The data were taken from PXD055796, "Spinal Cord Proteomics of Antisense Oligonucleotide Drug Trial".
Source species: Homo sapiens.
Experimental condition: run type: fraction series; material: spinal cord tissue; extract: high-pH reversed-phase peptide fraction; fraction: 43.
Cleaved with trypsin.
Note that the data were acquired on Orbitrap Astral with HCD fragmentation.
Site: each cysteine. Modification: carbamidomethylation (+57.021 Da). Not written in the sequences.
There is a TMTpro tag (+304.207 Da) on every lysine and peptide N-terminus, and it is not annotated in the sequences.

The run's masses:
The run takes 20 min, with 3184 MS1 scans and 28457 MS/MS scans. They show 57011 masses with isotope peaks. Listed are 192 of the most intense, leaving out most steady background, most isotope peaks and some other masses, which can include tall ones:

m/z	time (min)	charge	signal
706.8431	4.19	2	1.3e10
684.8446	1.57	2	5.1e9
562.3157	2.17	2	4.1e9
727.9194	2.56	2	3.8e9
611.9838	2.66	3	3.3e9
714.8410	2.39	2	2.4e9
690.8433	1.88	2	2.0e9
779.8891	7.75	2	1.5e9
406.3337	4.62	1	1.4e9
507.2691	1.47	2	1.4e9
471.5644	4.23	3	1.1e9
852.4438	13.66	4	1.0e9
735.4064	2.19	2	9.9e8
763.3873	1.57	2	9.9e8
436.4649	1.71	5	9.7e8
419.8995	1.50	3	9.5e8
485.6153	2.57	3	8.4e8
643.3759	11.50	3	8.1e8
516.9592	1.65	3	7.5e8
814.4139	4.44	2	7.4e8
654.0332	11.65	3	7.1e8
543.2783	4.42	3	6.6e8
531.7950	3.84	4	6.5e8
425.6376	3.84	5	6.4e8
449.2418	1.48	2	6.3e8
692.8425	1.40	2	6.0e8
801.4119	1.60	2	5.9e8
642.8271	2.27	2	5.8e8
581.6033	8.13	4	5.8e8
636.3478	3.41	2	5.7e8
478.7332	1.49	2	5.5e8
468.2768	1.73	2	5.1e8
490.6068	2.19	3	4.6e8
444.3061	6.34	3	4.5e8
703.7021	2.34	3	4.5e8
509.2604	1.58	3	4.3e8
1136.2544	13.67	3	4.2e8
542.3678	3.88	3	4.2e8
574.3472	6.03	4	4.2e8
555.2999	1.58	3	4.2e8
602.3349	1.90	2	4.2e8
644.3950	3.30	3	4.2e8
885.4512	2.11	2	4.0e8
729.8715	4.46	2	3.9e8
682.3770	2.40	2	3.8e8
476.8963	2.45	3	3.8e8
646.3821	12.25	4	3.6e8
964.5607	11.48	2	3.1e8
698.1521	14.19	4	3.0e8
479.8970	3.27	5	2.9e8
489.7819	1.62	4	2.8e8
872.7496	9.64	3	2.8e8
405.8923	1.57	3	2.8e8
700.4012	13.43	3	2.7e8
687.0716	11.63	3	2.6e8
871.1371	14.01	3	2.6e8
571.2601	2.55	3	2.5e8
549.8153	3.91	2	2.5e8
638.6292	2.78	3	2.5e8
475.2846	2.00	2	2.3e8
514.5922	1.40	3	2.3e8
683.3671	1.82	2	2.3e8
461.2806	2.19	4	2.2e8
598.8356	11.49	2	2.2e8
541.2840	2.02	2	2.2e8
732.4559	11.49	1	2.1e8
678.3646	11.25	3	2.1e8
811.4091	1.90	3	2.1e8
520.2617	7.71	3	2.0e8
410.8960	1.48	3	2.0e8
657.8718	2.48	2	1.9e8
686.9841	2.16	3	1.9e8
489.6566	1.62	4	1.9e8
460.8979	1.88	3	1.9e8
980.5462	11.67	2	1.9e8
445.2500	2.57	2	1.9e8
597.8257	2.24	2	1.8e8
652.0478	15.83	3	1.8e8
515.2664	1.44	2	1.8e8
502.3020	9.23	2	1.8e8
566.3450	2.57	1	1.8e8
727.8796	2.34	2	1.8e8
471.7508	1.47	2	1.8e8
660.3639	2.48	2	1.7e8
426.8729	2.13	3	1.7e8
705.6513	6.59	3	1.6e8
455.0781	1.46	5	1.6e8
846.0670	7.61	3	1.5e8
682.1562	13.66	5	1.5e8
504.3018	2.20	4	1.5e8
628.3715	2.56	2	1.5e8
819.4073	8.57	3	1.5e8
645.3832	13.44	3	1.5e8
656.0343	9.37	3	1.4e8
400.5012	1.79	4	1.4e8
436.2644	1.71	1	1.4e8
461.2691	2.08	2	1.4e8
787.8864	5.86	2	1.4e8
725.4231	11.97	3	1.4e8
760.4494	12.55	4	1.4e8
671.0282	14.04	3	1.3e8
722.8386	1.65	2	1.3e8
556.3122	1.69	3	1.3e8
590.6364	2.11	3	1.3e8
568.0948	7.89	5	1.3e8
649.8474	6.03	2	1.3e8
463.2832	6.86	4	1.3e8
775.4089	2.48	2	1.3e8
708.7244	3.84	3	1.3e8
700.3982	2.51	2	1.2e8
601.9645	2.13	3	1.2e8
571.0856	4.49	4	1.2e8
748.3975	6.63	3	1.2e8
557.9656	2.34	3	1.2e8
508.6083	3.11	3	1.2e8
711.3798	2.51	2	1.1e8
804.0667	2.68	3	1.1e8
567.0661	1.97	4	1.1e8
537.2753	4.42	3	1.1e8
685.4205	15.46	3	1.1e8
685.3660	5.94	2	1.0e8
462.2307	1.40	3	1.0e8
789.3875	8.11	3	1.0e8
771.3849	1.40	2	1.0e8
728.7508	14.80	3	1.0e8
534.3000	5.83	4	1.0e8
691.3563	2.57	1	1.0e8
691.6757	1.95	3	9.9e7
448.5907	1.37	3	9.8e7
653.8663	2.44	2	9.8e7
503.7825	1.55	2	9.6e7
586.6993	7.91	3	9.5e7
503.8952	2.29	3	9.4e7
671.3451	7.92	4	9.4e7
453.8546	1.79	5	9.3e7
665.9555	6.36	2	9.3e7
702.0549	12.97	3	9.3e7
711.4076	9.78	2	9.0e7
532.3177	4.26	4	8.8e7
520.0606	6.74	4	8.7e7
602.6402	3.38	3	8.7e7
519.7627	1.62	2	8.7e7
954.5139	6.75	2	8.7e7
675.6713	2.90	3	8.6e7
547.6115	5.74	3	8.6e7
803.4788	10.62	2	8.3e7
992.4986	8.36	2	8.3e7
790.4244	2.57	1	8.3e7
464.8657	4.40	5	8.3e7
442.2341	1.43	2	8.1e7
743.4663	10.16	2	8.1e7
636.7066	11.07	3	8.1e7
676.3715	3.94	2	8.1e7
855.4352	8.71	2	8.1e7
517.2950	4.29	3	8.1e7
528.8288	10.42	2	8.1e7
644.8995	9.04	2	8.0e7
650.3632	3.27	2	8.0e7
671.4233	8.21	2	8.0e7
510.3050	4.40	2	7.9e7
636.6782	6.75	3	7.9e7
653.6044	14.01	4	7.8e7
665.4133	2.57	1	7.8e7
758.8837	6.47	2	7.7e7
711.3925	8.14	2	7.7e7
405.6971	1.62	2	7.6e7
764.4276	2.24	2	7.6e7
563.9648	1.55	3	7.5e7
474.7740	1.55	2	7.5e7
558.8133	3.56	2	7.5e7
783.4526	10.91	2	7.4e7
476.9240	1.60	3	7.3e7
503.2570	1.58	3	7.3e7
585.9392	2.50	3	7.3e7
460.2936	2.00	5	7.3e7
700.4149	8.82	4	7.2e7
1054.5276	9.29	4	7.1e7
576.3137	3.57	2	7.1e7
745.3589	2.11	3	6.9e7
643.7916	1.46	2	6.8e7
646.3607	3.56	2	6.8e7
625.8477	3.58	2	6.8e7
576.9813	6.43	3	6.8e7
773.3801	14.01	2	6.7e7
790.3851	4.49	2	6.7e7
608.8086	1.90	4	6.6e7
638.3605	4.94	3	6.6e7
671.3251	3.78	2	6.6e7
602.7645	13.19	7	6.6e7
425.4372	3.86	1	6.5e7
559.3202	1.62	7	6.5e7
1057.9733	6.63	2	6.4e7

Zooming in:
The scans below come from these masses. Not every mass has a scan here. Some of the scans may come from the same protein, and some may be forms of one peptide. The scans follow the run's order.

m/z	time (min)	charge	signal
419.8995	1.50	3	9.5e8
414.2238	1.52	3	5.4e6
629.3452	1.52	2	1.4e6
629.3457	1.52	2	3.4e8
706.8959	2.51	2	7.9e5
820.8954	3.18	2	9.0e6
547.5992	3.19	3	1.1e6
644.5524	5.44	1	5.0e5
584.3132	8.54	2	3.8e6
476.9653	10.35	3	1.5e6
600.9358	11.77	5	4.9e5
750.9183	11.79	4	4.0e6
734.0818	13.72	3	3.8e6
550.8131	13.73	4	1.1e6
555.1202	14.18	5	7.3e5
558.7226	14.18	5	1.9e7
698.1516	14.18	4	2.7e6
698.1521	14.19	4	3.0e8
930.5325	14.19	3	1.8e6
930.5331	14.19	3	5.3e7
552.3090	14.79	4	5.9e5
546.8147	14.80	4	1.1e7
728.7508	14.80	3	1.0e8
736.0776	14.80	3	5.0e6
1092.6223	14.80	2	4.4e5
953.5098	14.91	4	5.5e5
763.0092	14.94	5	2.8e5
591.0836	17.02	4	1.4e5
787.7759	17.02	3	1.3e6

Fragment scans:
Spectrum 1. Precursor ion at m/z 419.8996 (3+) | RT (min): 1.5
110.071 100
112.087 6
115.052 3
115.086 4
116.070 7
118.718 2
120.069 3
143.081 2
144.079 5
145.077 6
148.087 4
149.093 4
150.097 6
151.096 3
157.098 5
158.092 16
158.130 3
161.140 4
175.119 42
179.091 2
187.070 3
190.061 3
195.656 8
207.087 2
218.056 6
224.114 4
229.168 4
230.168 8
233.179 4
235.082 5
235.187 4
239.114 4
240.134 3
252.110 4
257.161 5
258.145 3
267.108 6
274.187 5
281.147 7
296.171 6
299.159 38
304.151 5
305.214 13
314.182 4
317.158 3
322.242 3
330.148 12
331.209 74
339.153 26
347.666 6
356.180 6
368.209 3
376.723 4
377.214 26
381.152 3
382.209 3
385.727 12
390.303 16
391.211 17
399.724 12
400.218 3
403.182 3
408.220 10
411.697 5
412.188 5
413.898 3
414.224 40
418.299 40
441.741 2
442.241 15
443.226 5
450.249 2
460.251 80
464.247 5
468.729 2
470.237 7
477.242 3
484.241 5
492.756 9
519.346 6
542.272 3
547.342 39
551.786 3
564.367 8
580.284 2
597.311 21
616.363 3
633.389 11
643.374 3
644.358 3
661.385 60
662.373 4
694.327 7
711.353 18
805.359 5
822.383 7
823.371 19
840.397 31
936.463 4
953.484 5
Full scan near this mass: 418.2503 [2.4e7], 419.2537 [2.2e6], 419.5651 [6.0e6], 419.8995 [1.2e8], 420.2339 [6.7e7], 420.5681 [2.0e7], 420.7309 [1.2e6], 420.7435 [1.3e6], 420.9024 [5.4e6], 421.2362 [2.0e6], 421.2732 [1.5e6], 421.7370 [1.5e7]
Fragment ions:
- imm H, 110.071
- imm R-NH3, 112.087
- int(GV), 157.098
- y(1)-NH3, 158.092
- y(1), 175.119
- int(EG), 187.070
- int(NH-CO), 224.114
- int(HE-CO), 239.114
- int(NH), 252.110
- y(2)-NH3, 257.161
- int(HE), 267.108
- y(2), 274.187
- y(5)^2+, 299.159
- cleaved tag, 305.214
- y(3)-NH3, 314.182
- y(3), 331.209
- y(6)-NH3^2+, 347.666
- y(6)^2+, 356.180
- int(ENH), 381.152
- a(1), 390.303
- b(4)-NH3^2+, 391.211
- b(4)^2+, 399.724
- y(7)-H2O^2+, 411.697
- y(7)-NH3^2+, 412.188
- parent-H2O^3+, 413.898
- parent-NH3^3+, 414.224
- b(1), 418.299
- y(4)-H2O, 442.241
- y(4)-NH3, 443.226
- y(4), 460.251
- b(5)^2+, 464.247
- b(6)-NH3^2+, 484.241
- b(6)^2+, 492.756
- a(2), 519.346
- b(2), 547.342
- y(5)-NH3, 580.284
- y(5), 597.311
- a(3), 633.389
- b(3)-H2O, 643.374
- b(3)-NH3, 644.358
- b(3), 661.385
- y(6)-NH3, 694.327
- y(6), 711.353
- y(7)-H2O, 822.383
- y(7)-NH3, 823.371
- y(7), 840.397
Candidates:
1. IENHEGVR: very high, 99%
Source protein: Pyruvate kinase PKM (PKM, P14618)

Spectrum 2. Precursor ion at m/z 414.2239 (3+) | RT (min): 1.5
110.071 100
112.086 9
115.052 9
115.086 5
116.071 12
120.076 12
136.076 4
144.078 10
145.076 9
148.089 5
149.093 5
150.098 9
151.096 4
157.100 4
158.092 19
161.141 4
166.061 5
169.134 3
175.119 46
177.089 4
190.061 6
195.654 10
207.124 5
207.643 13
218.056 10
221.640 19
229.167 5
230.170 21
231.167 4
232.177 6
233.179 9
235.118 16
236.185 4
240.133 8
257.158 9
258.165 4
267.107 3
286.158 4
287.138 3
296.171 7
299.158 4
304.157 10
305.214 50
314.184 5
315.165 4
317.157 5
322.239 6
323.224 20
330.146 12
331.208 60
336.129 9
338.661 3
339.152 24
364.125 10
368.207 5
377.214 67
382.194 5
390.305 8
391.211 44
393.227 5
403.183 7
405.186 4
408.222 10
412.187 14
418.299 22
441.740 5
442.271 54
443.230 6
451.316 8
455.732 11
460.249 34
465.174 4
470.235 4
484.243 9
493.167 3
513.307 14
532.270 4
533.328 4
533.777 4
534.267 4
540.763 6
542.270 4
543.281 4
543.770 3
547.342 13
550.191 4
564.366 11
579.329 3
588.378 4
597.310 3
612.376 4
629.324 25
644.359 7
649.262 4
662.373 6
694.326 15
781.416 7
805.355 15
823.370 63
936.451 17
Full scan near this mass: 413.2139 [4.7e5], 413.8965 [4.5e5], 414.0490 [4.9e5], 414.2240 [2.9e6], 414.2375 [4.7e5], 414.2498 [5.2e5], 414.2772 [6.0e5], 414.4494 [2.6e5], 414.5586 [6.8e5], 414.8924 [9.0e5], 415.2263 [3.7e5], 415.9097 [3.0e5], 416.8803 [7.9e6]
Relative to scan 1, this peptide measures about 17.03 Da lighter. The peaks in common include scan 1's b(1), b(2), y(1), y(3), y(4), y(5) and y(5)^2+. Shifted by that mass, divided by the ion's charge: that scan's b(3) to 644.359, b(4)^2+ to 391.211, b(5)^2+ to 455.732, b(6)^2+ to 484.243, y(6) to 694.326.
Fragment ions:
- imm H, 110.071
- imm R-NH3, 112.086
- y(1)-NH3, 158.092
- y(1), 175.119
- y(2)-NH3, 257.158
- int(HE), 267.107
- y(5)^2+, 299.158
- cleaved tag, 305.214
- y(3)-NH3, 314.184
- y(3), 331.208
- y(6)-H2O^2+, 338.661
- y(6)-NH3^2+, 339.152
- int(EN[Ammonia-loss]H), 364.125
- a(1), 390.305
- b(4)^2+, 391.211
- y(7)-H2O^2+, 403.183
- parent-H2O^3+, 408.222
- y(7)^2+, 412.187
- b(1), 418.299
- y(4)-NH3, 443.230
- b(5)^2+, 455.732
- y(4), 460.249
- b(6)^2+, 484.243
- int(EN[Ammonia-loss]HE), 493.167
- b(7)^2+, 533.777
- b(2), 547.342
- y(5), 597.310
- b(3), 644.359
- y(6), 694.326
- b(4), 781.416
- y(7)-H2O, 805.355
- y(7), 823.370
Candidates:
1. IEN[Ammonia-loss]HEGVR: high, 90%
Source protein: Pyruvate kinase PKM (PKM, P14618)

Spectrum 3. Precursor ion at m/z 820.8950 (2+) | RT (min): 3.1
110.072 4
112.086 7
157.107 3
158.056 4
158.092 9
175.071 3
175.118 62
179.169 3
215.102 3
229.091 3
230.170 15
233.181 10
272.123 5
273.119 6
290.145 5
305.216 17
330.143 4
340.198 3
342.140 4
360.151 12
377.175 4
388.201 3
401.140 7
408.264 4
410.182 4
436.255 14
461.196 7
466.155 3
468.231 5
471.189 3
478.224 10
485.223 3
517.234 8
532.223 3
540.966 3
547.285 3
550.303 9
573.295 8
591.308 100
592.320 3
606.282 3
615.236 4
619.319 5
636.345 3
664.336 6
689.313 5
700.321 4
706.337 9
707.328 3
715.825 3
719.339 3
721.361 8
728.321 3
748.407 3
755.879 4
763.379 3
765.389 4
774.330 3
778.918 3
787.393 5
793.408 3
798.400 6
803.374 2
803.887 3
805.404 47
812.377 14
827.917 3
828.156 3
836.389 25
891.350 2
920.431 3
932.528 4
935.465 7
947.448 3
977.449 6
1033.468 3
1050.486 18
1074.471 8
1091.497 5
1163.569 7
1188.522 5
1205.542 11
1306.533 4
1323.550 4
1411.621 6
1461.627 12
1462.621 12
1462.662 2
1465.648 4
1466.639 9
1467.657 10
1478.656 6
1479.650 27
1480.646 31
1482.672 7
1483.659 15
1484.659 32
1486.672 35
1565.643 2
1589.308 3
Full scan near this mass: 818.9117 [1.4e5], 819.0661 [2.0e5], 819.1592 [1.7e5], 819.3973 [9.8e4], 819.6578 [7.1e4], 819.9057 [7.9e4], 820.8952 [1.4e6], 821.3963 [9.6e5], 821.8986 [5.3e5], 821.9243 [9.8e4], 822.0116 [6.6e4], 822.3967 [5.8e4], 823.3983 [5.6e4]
Fragment ions:
- imm R-NH3, 112.086
- y(1)-H2O, 157.107
- y(1)-NH3, 158.092
- y(1), 175.118
- int(DV), 215.102
- int(NN), 229.091
- int(GDV), 272.123
- y(2)-NH3, 273.119
- y(2), 290.145
- cleaved tag, 305.216
- y(3)-NH3, 360.151
- y(3), 377.175
- int(NNGD), 401.140
- a(1), 408.264
- b(1), 436.255
- y(4)-NH3, 461.196
- y(4), 478.224
- b(2), 550.303
- y(5)-H2O, 573.295
- y(5), 591.308
- a(3), 636.345
- b(3), 664.336
- y(6)-NH3, 689.313
- y(6), 706.337
- b(4), 721.361
- y(7)-H2O, 787.393
- y(7), 805.404
- parent-NH3^2+, 812.377
- b(5), 836.389
- y(8), 920.431
- b(6), 935.465
- y(9), 977.449
- b(7)-NH3, 1033.468
- b(7), 1050.486
- y(10)-NH3, 1074.471
- y(10), 1091.497
- b(8), 1163.569
- y(11)-NH3, 1188.522
- y(11), 1205.542
Candidates:
1. MNNGDVDLTSDR: very high, 99%
Source protein: Contactin-1 (CNTN1, Q12860)

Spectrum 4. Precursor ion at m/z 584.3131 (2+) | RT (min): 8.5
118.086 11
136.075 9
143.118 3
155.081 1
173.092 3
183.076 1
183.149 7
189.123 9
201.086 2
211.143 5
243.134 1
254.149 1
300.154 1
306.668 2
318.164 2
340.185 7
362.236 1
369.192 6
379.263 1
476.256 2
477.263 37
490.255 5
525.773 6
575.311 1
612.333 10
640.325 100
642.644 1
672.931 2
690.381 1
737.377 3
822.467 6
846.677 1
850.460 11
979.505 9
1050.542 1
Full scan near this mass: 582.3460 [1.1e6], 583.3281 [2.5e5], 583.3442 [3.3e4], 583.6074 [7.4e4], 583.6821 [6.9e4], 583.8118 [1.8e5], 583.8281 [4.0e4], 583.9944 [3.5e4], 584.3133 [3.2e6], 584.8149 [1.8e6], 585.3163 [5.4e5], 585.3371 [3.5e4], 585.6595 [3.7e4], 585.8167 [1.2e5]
Fragment ions:
- y(1), 118.086
- imm Y, 136.075
- int(EA-CO), 173.092
- int(EA-H2O), 183.076
- int(PL-CO), 183.149
- y(2), 189.123
- int(EA), 201.086
- int(PL), 211.143
- int(LE), 243.134
- y(3)-H2O, 300.154
- y(3), 318.164
- int(PLE), 340.185
- b(1), 362.236
- b(2), 477.263
- parent-H2O^2+, 575.311
- a(3), 612.333
- b(3), 640.325
- b(4), 737.377
- a(5), 822.467
- b(5), 850.460
- b(6), 979.505
- b(7), 1050.542
Candidates:
1. GDYPLEAV: very high, 99%
Source protein: Pyruvate kinase PKM (PKM, P14618)

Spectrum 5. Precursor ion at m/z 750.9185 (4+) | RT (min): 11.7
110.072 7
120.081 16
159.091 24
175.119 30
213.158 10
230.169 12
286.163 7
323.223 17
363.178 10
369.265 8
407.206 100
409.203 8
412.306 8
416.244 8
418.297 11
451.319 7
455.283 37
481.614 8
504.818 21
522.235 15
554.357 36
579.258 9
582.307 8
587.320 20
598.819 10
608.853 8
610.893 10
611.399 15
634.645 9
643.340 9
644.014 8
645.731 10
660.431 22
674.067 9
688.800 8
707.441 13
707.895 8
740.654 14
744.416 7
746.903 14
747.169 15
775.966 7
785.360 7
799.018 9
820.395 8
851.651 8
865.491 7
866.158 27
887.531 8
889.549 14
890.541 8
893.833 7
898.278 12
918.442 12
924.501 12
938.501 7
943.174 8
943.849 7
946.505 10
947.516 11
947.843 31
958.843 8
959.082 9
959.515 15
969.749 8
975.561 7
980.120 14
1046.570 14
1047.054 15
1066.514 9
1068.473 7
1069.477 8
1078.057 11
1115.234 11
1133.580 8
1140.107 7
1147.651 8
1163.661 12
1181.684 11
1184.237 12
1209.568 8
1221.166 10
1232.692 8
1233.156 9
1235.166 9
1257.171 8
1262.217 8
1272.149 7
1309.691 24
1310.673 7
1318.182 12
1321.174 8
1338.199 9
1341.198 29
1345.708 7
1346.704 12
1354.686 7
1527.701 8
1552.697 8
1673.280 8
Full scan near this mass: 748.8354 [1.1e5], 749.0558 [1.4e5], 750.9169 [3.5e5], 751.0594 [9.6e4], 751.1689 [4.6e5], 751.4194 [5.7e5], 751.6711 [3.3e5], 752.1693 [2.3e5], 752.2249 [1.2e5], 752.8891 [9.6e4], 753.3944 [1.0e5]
Fragment ions:
- imm F, 120.081
- imm W, 159.091
- y(1), 175.119
- b(1)^2+, 369.265
- y(3), 407.206
- b(3)^2+, 455.283
- b(4)^2+, 504.818
- y(4), 522.235
- b(5)^2+, 554.357
- b(6)^2+, 610.893
- b(7)^2+, 660.431
- b(19)^3+, 865.491
- y(19)^2+, 1046.570
- y(10), 1068.473
- y(10) isotope, 1069.477
Candidates:
1. KGDVVIVLTGWRPGSGFTN[Deamidated]TMR: high, 90%
Source protein: Pyruvate kinase PKM (PKM, P14618)

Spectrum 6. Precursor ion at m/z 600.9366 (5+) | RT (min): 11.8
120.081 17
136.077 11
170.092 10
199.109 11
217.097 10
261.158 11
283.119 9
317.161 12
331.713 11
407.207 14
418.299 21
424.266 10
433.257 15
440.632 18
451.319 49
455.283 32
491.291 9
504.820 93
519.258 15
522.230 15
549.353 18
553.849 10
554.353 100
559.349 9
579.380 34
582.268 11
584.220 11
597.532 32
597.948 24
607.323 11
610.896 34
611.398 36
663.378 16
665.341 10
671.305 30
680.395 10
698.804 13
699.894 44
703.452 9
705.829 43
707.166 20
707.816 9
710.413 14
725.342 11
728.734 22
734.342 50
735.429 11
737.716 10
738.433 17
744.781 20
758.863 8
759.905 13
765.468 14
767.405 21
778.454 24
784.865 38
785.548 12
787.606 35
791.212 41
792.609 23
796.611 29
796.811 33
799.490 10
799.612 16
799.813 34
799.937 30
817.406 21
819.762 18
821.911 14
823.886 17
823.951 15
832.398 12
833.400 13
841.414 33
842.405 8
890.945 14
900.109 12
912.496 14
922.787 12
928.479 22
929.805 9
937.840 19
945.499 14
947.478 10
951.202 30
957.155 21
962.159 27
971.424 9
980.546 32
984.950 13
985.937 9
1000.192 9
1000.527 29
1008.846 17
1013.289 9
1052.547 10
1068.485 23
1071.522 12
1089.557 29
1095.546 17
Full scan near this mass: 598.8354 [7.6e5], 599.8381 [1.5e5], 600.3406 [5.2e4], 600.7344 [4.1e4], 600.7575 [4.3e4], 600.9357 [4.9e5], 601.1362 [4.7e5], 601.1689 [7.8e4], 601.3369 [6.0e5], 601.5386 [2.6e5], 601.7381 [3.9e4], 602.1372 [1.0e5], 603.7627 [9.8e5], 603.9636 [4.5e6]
Same neutral mass as scan 5, in a different charge state and at about the same time. Shared peaks include that scan's b(3)^2+, b(4)^2+, b(5)^2+, b(6)^2+, y(3), y(4) and y(10).
Fragment ions:
- imm F, 120.081
- y(3), 407.207
- b(3)^2+, 455.283
- b(4)^2+, 504.820
- y(4), 522.230
- b(5)^2+, 554.353
- parent-NH3^5+, 597.532
- b(6)^2+, 610.896
- b(6)^2+ isotope, 611.398
- y(12)^2+, 705.829
- y(13)-H2O^2+, 725.342
- y(13)^2+, 734.342
- y(14)^2+, 784.865
- y(15)-H2O^2+, 832.398
- y(15)^2+, 841.414
- y(16)^2+, 890.945
- y(17)^2+, 947.478
- y(9), 971.424
- y(10), 1068.485
- y(20)-NH3^2+, 1095.546
Candidates:
1. KGDVVIVLTGWRPGSGFTN[Deamidated]TMR: high, 95%
Source protein: Pyruvate kinase PKM (PKM, P14618)

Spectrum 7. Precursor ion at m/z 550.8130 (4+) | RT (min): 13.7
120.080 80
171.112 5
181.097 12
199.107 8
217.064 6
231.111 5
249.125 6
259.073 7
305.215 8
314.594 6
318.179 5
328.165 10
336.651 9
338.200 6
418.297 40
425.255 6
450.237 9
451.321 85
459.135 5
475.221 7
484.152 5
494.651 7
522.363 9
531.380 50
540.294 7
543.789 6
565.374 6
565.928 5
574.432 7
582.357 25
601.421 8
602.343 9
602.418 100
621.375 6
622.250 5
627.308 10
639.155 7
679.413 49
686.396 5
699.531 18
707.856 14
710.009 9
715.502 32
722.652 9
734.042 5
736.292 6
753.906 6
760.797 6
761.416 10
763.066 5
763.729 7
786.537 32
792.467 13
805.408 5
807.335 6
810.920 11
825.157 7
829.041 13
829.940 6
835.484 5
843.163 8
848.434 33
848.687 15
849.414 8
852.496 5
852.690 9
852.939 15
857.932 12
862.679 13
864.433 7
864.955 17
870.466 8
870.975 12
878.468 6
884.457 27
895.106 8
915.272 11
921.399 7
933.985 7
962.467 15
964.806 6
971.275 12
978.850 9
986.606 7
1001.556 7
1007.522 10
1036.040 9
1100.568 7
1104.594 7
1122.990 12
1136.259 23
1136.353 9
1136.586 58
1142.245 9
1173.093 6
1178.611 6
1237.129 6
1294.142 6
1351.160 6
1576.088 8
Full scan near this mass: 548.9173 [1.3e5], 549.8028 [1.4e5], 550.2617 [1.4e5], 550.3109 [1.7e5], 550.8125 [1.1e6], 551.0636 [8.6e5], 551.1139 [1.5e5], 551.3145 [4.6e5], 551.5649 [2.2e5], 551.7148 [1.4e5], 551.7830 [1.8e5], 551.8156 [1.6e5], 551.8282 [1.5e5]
Fragment ions:
- imm F, 120.080
- cleaved tag, 305.215
- b(1), 418.297
- y(1), 451.321
- int(PTFE), 475.221
- b(2), 531.380
- a(3), 574.432
- y(2), 582.357
- b(3), 602.418
- int(PTFEM[Oxidation]), 622.250
- y(3), 679.413
- y(9)^2+, 707.856
- b(4), 715.502
- int(PTFEM[Oxidation]N), 736.292
- b(5), 786.537
Candidates:
1. ILALAPTFEM[Oxidation]NPMK: very high, 99%
Source protein: Contactin-1 (CNTN1, Q12860)

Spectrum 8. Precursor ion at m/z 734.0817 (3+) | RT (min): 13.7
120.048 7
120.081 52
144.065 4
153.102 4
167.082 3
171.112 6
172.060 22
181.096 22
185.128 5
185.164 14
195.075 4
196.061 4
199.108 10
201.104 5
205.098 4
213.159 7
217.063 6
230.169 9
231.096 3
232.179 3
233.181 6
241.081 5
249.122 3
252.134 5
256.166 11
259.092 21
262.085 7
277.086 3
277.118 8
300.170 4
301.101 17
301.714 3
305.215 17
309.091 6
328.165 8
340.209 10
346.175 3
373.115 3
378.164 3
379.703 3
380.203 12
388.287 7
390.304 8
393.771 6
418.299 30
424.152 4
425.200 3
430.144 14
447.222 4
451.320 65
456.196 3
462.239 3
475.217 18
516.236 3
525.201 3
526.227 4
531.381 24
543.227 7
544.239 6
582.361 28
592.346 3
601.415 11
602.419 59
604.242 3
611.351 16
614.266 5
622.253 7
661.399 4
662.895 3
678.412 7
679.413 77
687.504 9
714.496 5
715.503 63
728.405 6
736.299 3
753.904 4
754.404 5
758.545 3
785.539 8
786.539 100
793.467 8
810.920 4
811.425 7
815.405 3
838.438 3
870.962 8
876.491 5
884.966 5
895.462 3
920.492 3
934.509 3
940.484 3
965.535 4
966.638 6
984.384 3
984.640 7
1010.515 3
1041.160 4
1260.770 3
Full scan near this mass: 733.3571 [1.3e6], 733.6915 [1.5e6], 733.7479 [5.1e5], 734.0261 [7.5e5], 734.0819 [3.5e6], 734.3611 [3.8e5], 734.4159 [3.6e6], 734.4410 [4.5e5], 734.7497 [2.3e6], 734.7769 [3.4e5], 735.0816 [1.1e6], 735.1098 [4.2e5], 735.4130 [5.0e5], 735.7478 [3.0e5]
Same neutral mass as scan 7, at another charge and at about the same time. The peaks in common include that scan's b(1), b(2), b(3), b(4), b(5), y(1), y(2) and y(3).
Fragment ions:
- imm F, 120.081
- int(PT-CO), 171.112
- int(PT-H2O), 181.096
- int(LA), 185.128
- int(PT), 199.108
- int(TF), 249.122
- int(ALA), 256.166
- int(M[Oxidation]N), 262.085
- int(EM[Oxidation]), 277.086
- int(FE), 277.118
- cleaved tag, 305.215
- int(PTF-H2O), 328.165
- y(3)^2+, 340.209
- int(PTF), 346.175
- int(TFE), 378.164
- a(1), 390.304
- b(1), 418.299
- int(FEM[Oxidation]), 424.152
- y(1), 451.320
- y(5)-NH3^2+, 462.239
- int(PTFE), 475.217
- int(TFEM[Oxidation]), 525.201
- b(2), 531.381
- y(2), 582.361
- b(3), 602.419
- int(PTFEM[Oxidation]), 622.253
- y(3)-H2O, 661.399
- y(3), 679.413
- a(4), 687.504
- b(4), 715.503
- parent-NH3^3+, 728.405
- int(PTFEM[Oxidation]N), 736.299
- a(5), 758.545
- b(5), 786.539
- y(5)-CH4SO, 876.491
- y(5), 940.484
- b(7)-H2O, 966.638
- b(7), 984.640
Candidates:
1. ILALAPTFEM[Oxidation]NPMK: very high, 99%
Source protein: Contactin-1 (CNTN1, Q12860)

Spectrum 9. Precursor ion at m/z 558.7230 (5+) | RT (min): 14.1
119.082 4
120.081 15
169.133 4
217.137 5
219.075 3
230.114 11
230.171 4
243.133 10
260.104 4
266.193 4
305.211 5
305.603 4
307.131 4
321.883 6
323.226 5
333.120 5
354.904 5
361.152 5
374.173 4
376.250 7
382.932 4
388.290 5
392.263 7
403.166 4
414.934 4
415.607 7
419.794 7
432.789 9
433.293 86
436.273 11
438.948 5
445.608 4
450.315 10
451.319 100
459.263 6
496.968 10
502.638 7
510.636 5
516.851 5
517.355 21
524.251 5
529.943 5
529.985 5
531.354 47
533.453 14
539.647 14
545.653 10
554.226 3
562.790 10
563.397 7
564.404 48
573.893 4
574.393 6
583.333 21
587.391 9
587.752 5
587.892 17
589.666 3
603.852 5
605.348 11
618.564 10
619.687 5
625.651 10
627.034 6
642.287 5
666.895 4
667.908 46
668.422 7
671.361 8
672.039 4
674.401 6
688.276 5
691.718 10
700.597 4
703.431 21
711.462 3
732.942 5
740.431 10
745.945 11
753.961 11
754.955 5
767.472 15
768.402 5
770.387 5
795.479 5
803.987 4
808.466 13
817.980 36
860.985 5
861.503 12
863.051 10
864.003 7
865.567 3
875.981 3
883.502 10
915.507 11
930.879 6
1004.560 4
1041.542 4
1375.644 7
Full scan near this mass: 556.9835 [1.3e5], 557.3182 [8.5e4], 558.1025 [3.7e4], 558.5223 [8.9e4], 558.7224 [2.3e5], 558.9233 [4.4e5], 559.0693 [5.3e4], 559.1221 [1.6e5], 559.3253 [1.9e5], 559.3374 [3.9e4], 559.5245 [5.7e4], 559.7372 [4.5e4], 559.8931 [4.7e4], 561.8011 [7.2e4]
Fragment ions:
- int(TQ), 230.114
- int(LE), 243.133
- int(QM), 260.104
- int(CAT), 333.120
- int(TQM), 361.152
- int(MLE), 374.173
- b(1), 376.250
- b(3)^2+, 433.293
- y(1), 451.319
- b(5)^2+, 531.354
- y(2), 564.404
- b(6)^2+, 587.892
- b(7)^2+, 667.908
- b(8)^2+, 703.431
- b(9)^2+, 753.961
- b(10)^2+, 817.980
- b(3), 865.567
- b(11)^2+, 883.502
- b(13)^2+, 1004.560
Candidates:
1. AGKPVICATQMLESMIK: very high, 99%
Source protein: Pyruvate kinase PKM (PKM, P14618)

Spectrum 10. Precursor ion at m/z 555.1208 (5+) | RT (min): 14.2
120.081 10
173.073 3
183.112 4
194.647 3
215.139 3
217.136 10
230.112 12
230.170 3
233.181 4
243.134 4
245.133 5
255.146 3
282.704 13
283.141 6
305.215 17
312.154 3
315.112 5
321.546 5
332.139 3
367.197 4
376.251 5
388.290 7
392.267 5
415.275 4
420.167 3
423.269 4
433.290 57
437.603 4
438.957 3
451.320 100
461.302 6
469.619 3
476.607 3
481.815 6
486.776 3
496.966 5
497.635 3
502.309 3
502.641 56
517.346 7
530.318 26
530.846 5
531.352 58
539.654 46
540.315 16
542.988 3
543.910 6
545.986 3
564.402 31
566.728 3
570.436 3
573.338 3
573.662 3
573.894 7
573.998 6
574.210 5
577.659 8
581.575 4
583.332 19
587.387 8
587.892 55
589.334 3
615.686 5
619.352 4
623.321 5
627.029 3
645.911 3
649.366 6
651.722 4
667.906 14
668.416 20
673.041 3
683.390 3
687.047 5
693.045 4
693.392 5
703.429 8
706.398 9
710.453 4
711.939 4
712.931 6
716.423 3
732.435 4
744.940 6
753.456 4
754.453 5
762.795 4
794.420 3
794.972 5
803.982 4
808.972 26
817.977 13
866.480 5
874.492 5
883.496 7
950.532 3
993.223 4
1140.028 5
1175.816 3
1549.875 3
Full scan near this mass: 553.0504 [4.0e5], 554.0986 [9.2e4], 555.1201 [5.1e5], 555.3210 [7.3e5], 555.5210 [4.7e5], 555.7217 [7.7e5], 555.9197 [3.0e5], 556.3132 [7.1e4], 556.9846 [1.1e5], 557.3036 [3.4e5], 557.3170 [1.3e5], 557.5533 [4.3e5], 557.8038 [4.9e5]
Fragment ions: none made
Candidates: no peptide assigned

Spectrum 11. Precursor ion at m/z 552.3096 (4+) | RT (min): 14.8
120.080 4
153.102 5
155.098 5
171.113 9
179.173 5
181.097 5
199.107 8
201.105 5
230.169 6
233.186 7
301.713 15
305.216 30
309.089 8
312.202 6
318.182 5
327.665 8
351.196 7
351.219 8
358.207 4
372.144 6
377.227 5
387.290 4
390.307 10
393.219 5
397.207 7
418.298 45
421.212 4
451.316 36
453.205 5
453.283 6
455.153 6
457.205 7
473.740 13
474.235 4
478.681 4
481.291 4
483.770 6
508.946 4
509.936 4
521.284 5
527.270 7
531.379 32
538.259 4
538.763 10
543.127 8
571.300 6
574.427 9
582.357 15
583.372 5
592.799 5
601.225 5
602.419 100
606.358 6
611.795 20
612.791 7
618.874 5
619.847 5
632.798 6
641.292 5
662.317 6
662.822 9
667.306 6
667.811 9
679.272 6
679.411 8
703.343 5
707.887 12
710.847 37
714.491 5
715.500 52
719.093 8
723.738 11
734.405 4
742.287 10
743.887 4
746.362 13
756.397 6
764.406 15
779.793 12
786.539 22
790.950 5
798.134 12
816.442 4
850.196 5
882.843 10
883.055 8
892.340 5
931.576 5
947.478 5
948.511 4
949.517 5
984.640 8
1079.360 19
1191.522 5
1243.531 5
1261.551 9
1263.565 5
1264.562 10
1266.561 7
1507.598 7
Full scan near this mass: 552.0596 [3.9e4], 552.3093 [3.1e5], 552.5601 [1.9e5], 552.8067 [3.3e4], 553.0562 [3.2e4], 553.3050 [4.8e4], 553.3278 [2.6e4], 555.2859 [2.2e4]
Compared with scan 8, the neutral mass is about 5.99 Da heavier. The peaks in common include that scan's b(2), b(3), b(4), b(5), b(7), y(1), y(2) and y(3).
Fragment ions:
- imm F, 120.080
- int(PT-CO), 171.113
- int(PT-H2O), 181.097
- int(PT), 199.107
- a(1), 390.307
- b(1), 418.298
- y(1), 451.316
- b(2), 531.379
- y(6)^2+, 538.259
- a(3), 574.427
- y(2), 582.357
- b(3), 602.419
- y(7)^2+, 611.795
- y(8)^2+, 662.317
- y(8)^2+ isotope, 662.822
- y(3), 679.411
- y(9)^2+, 710.847
- b(4), 715.500
- y(10)^2+, 746.362
- b(5), 786.539
- b(7), 984.640
Candidates:
1. ILALAPTFEMNPMK and a sodium ion in place of a proton (+21.982 Da), position not fixed by the fragments: high, 90%
Source protein: Contactin-1 (CNTN1, Q12860)

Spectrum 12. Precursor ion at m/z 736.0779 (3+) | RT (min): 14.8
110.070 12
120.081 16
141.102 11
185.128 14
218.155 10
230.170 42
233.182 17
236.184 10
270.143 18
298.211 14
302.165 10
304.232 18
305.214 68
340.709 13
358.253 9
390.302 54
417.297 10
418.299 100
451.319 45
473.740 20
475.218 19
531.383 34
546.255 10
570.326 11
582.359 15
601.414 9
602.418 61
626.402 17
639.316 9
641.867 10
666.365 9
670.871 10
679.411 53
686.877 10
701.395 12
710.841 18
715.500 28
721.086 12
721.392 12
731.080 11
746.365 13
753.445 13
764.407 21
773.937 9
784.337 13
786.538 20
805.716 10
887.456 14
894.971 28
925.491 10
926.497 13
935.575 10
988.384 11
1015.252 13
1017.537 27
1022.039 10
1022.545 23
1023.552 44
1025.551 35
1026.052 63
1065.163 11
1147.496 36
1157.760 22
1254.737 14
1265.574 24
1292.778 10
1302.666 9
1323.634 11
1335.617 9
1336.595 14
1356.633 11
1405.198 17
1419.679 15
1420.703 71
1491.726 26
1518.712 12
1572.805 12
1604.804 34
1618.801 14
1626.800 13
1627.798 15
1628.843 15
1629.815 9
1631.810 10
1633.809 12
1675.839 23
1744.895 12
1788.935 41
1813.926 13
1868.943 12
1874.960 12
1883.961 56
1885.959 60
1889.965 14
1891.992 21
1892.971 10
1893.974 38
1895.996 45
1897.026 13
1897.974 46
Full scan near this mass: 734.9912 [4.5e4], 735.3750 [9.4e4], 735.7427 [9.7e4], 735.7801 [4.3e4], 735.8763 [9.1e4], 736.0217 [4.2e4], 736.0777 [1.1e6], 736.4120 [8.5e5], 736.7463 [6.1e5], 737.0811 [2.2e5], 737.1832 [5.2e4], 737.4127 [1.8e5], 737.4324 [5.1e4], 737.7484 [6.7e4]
The same neutral mass as scan 11, in a different charge state and at about the same time. Recurring here: scan 11's b(3), b(4), b(5), y(1), y(2), y(3), y(9)^2+ and y(10)^2+.
Fragment ions:
- imm F, 120.081
- int(APT), 270.143
- int(LAL), 298.211
- cleaved tag, 305.214
- a(1), 390.302
- b(1), 418.299
- y(1), 451.319
- b(2), 531.383
- y(2), 582.359
- b(3), 602.418
- y(3), 679.411
- y(9)^2+, 710.841
- b(4), 715.500
- y(10)^2+, 746.365
- b(5), 786.538
- y(13)^2+, 894.971
- y(8), 1323.634
- y(9), 1420.703
- y(10), 1491.726
- y(11), 1604.804
- y(12), 1675.839
- y(13), 1788.935
Candidates:
1. ILALAPTFEMNPMK with a sodium ion in place of a proton (+21.982 Da) (unlocalised): high, 90%
Source protein: Contactin-1 (CNTN1, Q12860)

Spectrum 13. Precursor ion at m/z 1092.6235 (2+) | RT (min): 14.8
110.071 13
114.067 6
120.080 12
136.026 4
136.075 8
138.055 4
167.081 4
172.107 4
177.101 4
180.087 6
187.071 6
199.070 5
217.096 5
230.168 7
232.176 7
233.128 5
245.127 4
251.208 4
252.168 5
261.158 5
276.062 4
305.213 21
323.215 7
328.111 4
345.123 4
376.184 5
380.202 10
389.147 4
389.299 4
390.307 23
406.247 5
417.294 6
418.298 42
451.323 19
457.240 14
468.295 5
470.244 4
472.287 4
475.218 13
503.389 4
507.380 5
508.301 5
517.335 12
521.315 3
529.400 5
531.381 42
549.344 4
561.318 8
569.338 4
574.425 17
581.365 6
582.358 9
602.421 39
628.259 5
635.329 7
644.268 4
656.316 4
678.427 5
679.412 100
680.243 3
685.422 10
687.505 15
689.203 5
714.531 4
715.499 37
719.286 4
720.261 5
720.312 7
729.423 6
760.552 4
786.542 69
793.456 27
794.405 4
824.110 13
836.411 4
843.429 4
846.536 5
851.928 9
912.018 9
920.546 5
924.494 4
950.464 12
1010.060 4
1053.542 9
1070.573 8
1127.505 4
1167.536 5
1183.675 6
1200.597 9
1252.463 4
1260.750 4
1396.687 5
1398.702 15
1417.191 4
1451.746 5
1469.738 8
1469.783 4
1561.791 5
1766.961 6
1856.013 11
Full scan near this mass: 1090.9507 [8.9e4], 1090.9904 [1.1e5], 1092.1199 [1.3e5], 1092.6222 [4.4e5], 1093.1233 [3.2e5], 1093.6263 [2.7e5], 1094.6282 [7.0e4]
Compared with scan 7, this peptide measures about 15.99 Da lighter. Shared peaks include scan 7's b(1), b(2), b(3), b(4), b(5), y(1), y(2) and y(3).
Fragment ions:
- imm F, 120.080
- cleaved tag, 305.213
- a(1), 390.307
- b(1), 418.298
- y(1), 451.323
- int(PTFE), 475.218
- a(2), 503.389
- b(2), 531.381
- a(3), 574.425
- y(2), 582.358
- b(3), 602.421
- y(3), 679.412
- a(4), 687.505
- b(4), 715.499
- b(5), 786.542
- y(4), 793.456
- y(5), 924.494
- y(6), 1053.542
- y(7), 1200.597
- b(9), 1260.750
- y(9), 1398.702
- y(10)-H2O, 1451.746
- y(10), 1469.738
- y(13), 1766.961
Candidates:
1. ILALAPTFEMNPMK: very high, 99%
Source protein: Contactin-1 (CNTN1, Q12860)

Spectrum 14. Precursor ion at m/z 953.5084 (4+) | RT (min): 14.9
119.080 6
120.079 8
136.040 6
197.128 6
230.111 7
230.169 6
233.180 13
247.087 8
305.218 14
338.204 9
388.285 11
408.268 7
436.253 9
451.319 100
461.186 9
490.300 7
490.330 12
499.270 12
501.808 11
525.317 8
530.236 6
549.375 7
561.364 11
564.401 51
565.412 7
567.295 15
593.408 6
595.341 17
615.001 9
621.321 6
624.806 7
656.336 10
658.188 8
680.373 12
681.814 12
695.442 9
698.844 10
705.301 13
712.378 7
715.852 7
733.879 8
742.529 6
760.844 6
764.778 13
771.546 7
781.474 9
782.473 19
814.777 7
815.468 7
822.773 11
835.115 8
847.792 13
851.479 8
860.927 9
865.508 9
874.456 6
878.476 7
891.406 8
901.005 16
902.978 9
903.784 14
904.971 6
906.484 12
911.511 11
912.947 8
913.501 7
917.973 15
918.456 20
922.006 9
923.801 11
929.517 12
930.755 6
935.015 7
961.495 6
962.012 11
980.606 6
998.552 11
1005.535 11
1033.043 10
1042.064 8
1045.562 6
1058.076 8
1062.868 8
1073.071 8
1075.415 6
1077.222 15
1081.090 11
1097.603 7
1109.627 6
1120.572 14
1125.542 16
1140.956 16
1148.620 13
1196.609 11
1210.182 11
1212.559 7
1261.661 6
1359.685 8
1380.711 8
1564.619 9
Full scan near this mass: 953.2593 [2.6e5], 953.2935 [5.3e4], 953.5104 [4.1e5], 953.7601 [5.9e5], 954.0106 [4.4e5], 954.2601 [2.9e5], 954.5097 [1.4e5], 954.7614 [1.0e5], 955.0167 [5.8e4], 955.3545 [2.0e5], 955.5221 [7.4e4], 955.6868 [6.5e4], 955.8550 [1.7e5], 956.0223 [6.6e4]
Fragment ions:
- b(1), 436.253
- y(1), 451.319
- int(AGK), 561.364
- y(2), 564.401
- b(2), 567.295
- b(3), 680.373
- y(3), 695.442
- y(4), 782.473
- y(5), 911.511
- b(14)^2+, 1097.603
Candidates:
1. MMIGRCN[Deamidated]RAGKPVICATQMLESMIK via the M+2 peak: moderate, 75%
2. MMIGRCNRAGKPVICATQ[Deamidated]MLESMIK via the M+2 peak: very low, 5%
3. MMIGRCNRAGKPVICATQMLESMIK via the M+3 peak: very low, 5%
Source protein: Pyruvate kinase PKM (PKM, P14618)

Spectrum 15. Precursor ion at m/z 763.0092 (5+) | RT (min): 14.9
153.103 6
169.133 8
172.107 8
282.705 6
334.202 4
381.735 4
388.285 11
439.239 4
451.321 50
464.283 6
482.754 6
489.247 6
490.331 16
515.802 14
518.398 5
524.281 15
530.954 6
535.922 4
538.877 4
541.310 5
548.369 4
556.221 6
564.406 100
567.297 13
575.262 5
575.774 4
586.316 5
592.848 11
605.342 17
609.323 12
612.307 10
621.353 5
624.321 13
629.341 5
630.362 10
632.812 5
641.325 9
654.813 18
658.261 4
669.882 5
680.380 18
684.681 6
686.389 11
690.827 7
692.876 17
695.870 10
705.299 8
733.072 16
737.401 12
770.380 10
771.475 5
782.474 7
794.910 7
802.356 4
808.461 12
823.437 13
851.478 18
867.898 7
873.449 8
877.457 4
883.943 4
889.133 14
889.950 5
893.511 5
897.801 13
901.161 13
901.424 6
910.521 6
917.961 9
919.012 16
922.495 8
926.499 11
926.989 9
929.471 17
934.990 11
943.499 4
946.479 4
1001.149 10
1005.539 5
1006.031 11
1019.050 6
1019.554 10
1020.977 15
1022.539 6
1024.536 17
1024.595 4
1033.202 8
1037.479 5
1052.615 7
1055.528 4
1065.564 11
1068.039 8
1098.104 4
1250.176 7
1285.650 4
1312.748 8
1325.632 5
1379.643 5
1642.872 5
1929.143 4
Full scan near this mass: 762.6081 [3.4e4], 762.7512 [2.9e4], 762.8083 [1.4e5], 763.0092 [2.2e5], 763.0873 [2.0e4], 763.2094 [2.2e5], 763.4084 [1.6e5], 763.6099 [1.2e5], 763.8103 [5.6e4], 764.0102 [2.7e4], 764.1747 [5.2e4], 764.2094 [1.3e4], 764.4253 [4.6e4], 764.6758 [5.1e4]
Fragment ions:
- y(2)^2+, 282.705
- y(1), 451.321
- y(2), 564.406
- b(2), 567.297
- b(7)-H2O^2+, 575.774
- b(3), 680.380
- y(9)^2+, 692.876
- b(4), 737.401
- y(4), 782.474
- b(5), 893.511
- y(6), 1024.595
- y(18)-NH3^2+, 1312.748
Candidates:
1. MMIGRCN[Deamidated]RAGKPVICATQMLESMIK via the M+2 peak: low, 50%
2. MMIGRCNRAGKPVICATQ[Deamidated]MLESMIK via the M+2 peak: very low, 20%
3. MMIGRCNRAGKPVICATQMLESMIK via the M+3 peak: very low, 10%
4. something else: very low, 20%
Source protein: Pyruvate kinase PKM (PKM, P14618), if the peptide is right

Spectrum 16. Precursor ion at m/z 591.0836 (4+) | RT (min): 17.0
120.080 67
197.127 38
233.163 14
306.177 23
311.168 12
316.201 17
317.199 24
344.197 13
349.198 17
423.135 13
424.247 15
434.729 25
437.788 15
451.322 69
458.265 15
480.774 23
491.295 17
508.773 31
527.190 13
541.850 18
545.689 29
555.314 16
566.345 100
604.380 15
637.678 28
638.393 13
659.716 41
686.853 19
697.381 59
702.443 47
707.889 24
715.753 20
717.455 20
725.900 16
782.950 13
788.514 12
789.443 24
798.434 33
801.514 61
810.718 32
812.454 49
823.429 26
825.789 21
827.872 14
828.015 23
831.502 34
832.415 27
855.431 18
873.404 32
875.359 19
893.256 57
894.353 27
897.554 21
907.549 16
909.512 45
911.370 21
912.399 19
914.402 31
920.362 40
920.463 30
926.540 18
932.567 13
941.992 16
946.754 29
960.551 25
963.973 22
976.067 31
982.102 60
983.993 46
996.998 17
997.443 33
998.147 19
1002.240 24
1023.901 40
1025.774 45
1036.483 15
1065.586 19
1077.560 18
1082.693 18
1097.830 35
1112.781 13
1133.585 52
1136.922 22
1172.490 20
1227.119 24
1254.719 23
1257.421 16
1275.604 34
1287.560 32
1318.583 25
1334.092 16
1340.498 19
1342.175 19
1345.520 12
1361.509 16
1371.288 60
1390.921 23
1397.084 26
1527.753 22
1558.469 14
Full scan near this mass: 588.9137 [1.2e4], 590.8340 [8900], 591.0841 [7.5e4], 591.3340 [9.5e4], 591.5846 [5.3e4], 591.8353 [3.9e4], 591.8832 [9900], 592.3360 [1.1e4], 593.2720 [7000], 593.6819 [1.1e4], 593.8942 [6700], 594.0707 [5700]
Fragment ions:
- imm F, 120.080
- y(3)^2+, 349.198
- y(1), 451.322
- b(1), 491.295
- y(2), 566.345
- b(2), 604.380
- y(3), 697.381
- b(3), 717.455
- y(4), 798.434
- b(4), 831.502
- b(5), 960.551
- y(8), 1254.719
Candidates:
1. WLLNEFPVFITMDK: very high, 99%
Source protein: Contactin-1 (CNTN1, Q12860)

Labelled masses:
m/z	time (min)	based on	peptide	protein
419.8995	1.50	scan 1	IENHEGVR	PKM
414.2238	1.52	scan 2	IEN[Ammonia-loss]HEGVR	PKM
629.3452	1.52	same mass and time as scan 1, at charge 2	IENHEGVR	PKM
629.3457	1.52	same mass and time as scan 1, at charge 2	IENHEGVR	PKM
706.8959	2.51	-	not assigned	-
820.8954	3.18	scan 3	MNNGDVDLTSDR	CNTN1
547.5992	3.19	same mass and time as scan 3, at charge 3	MNNGDVDLTSDR	CNTN1
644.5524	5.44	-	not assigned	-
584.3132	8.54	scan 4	GDYPLEAV	PKM
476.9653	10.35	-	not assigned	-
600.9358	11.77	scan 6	KGDVVIVLTGWRPGSGFTN[Deamidated]TMR	PKM
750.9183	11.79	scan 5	KGDVVIVLTGWRPGSGFTN[Deamidated]TMR	PKM
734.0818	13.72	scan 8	ILALAPTFEM[Oxidation]NPMK	CNTN1
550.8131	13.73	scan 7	ILALAPTFEM[Oxidation]NPMK	CNTN1
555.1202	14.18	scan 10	not assigned	-
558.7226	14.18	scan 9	AGKPVICATQMLESMIK	PKM
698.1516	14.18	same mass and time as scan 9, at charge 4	AGKPVICATQMLESMIK	PKM
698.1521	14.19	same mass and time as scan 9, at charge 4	AGKPVICATQMLESMIK	PKM
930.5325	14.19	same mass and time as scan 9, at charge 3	AGKPVICATQMLESMIK	PKM
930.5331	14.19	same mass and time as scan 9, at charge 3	AGKPVICATQMLESMIK	PKM
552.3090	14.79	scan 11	ILALAPTFEMNPMK plus a sodium ion in place of a proton (+21.982 Da), site not determined	CNTN1
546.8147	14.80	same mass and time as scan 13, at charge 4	ILALAPTFEMNPMK	CNTN1
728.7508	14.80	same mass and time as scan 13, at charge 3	ILALAPTFEMNPMK	CNTN1
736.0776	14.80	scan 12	ILALAPTFEMNPMK, carrying a sodium ion in place of a proton (+21.982 Da) at an undetermined site	CNTN1
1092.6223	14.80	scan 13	ILALAPTFEMNPMK	CNTN1
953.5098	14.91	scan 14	MMIGRCN[Deamidated]RAGKPVICATQMLESMIK via the M+2 peak (uncertain)	PKM
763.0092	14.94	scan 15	MMIGRCN[Deamidated]RAGKPVICATQMLESMIK via the M+2 peak (uncertain)	PKM, if the peptide is right
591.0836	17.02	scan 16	WLLNEFPVFITMDK	CNTN1
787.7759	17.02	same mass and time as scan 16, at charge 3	WLLNEFPVFITMDK	CNTN1

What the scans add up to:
- Scans 1, 2, 4, 5, 6, 9 and 14: 5 peptides of Pyruvate kinase PKM (PKM, P14618). These scans cover residues 271-278, 312-336, 368-375 and 505-526 of its 531 residues. Scan 15 may belong here too.
- Scans 3, 7, 8, 11, 12, 13 and 16: 3 peptides of Contactin-1 (CNTN1, Q12860). These scans cover residues 79-90, 172-185 and 408-421 of its 1018 residues.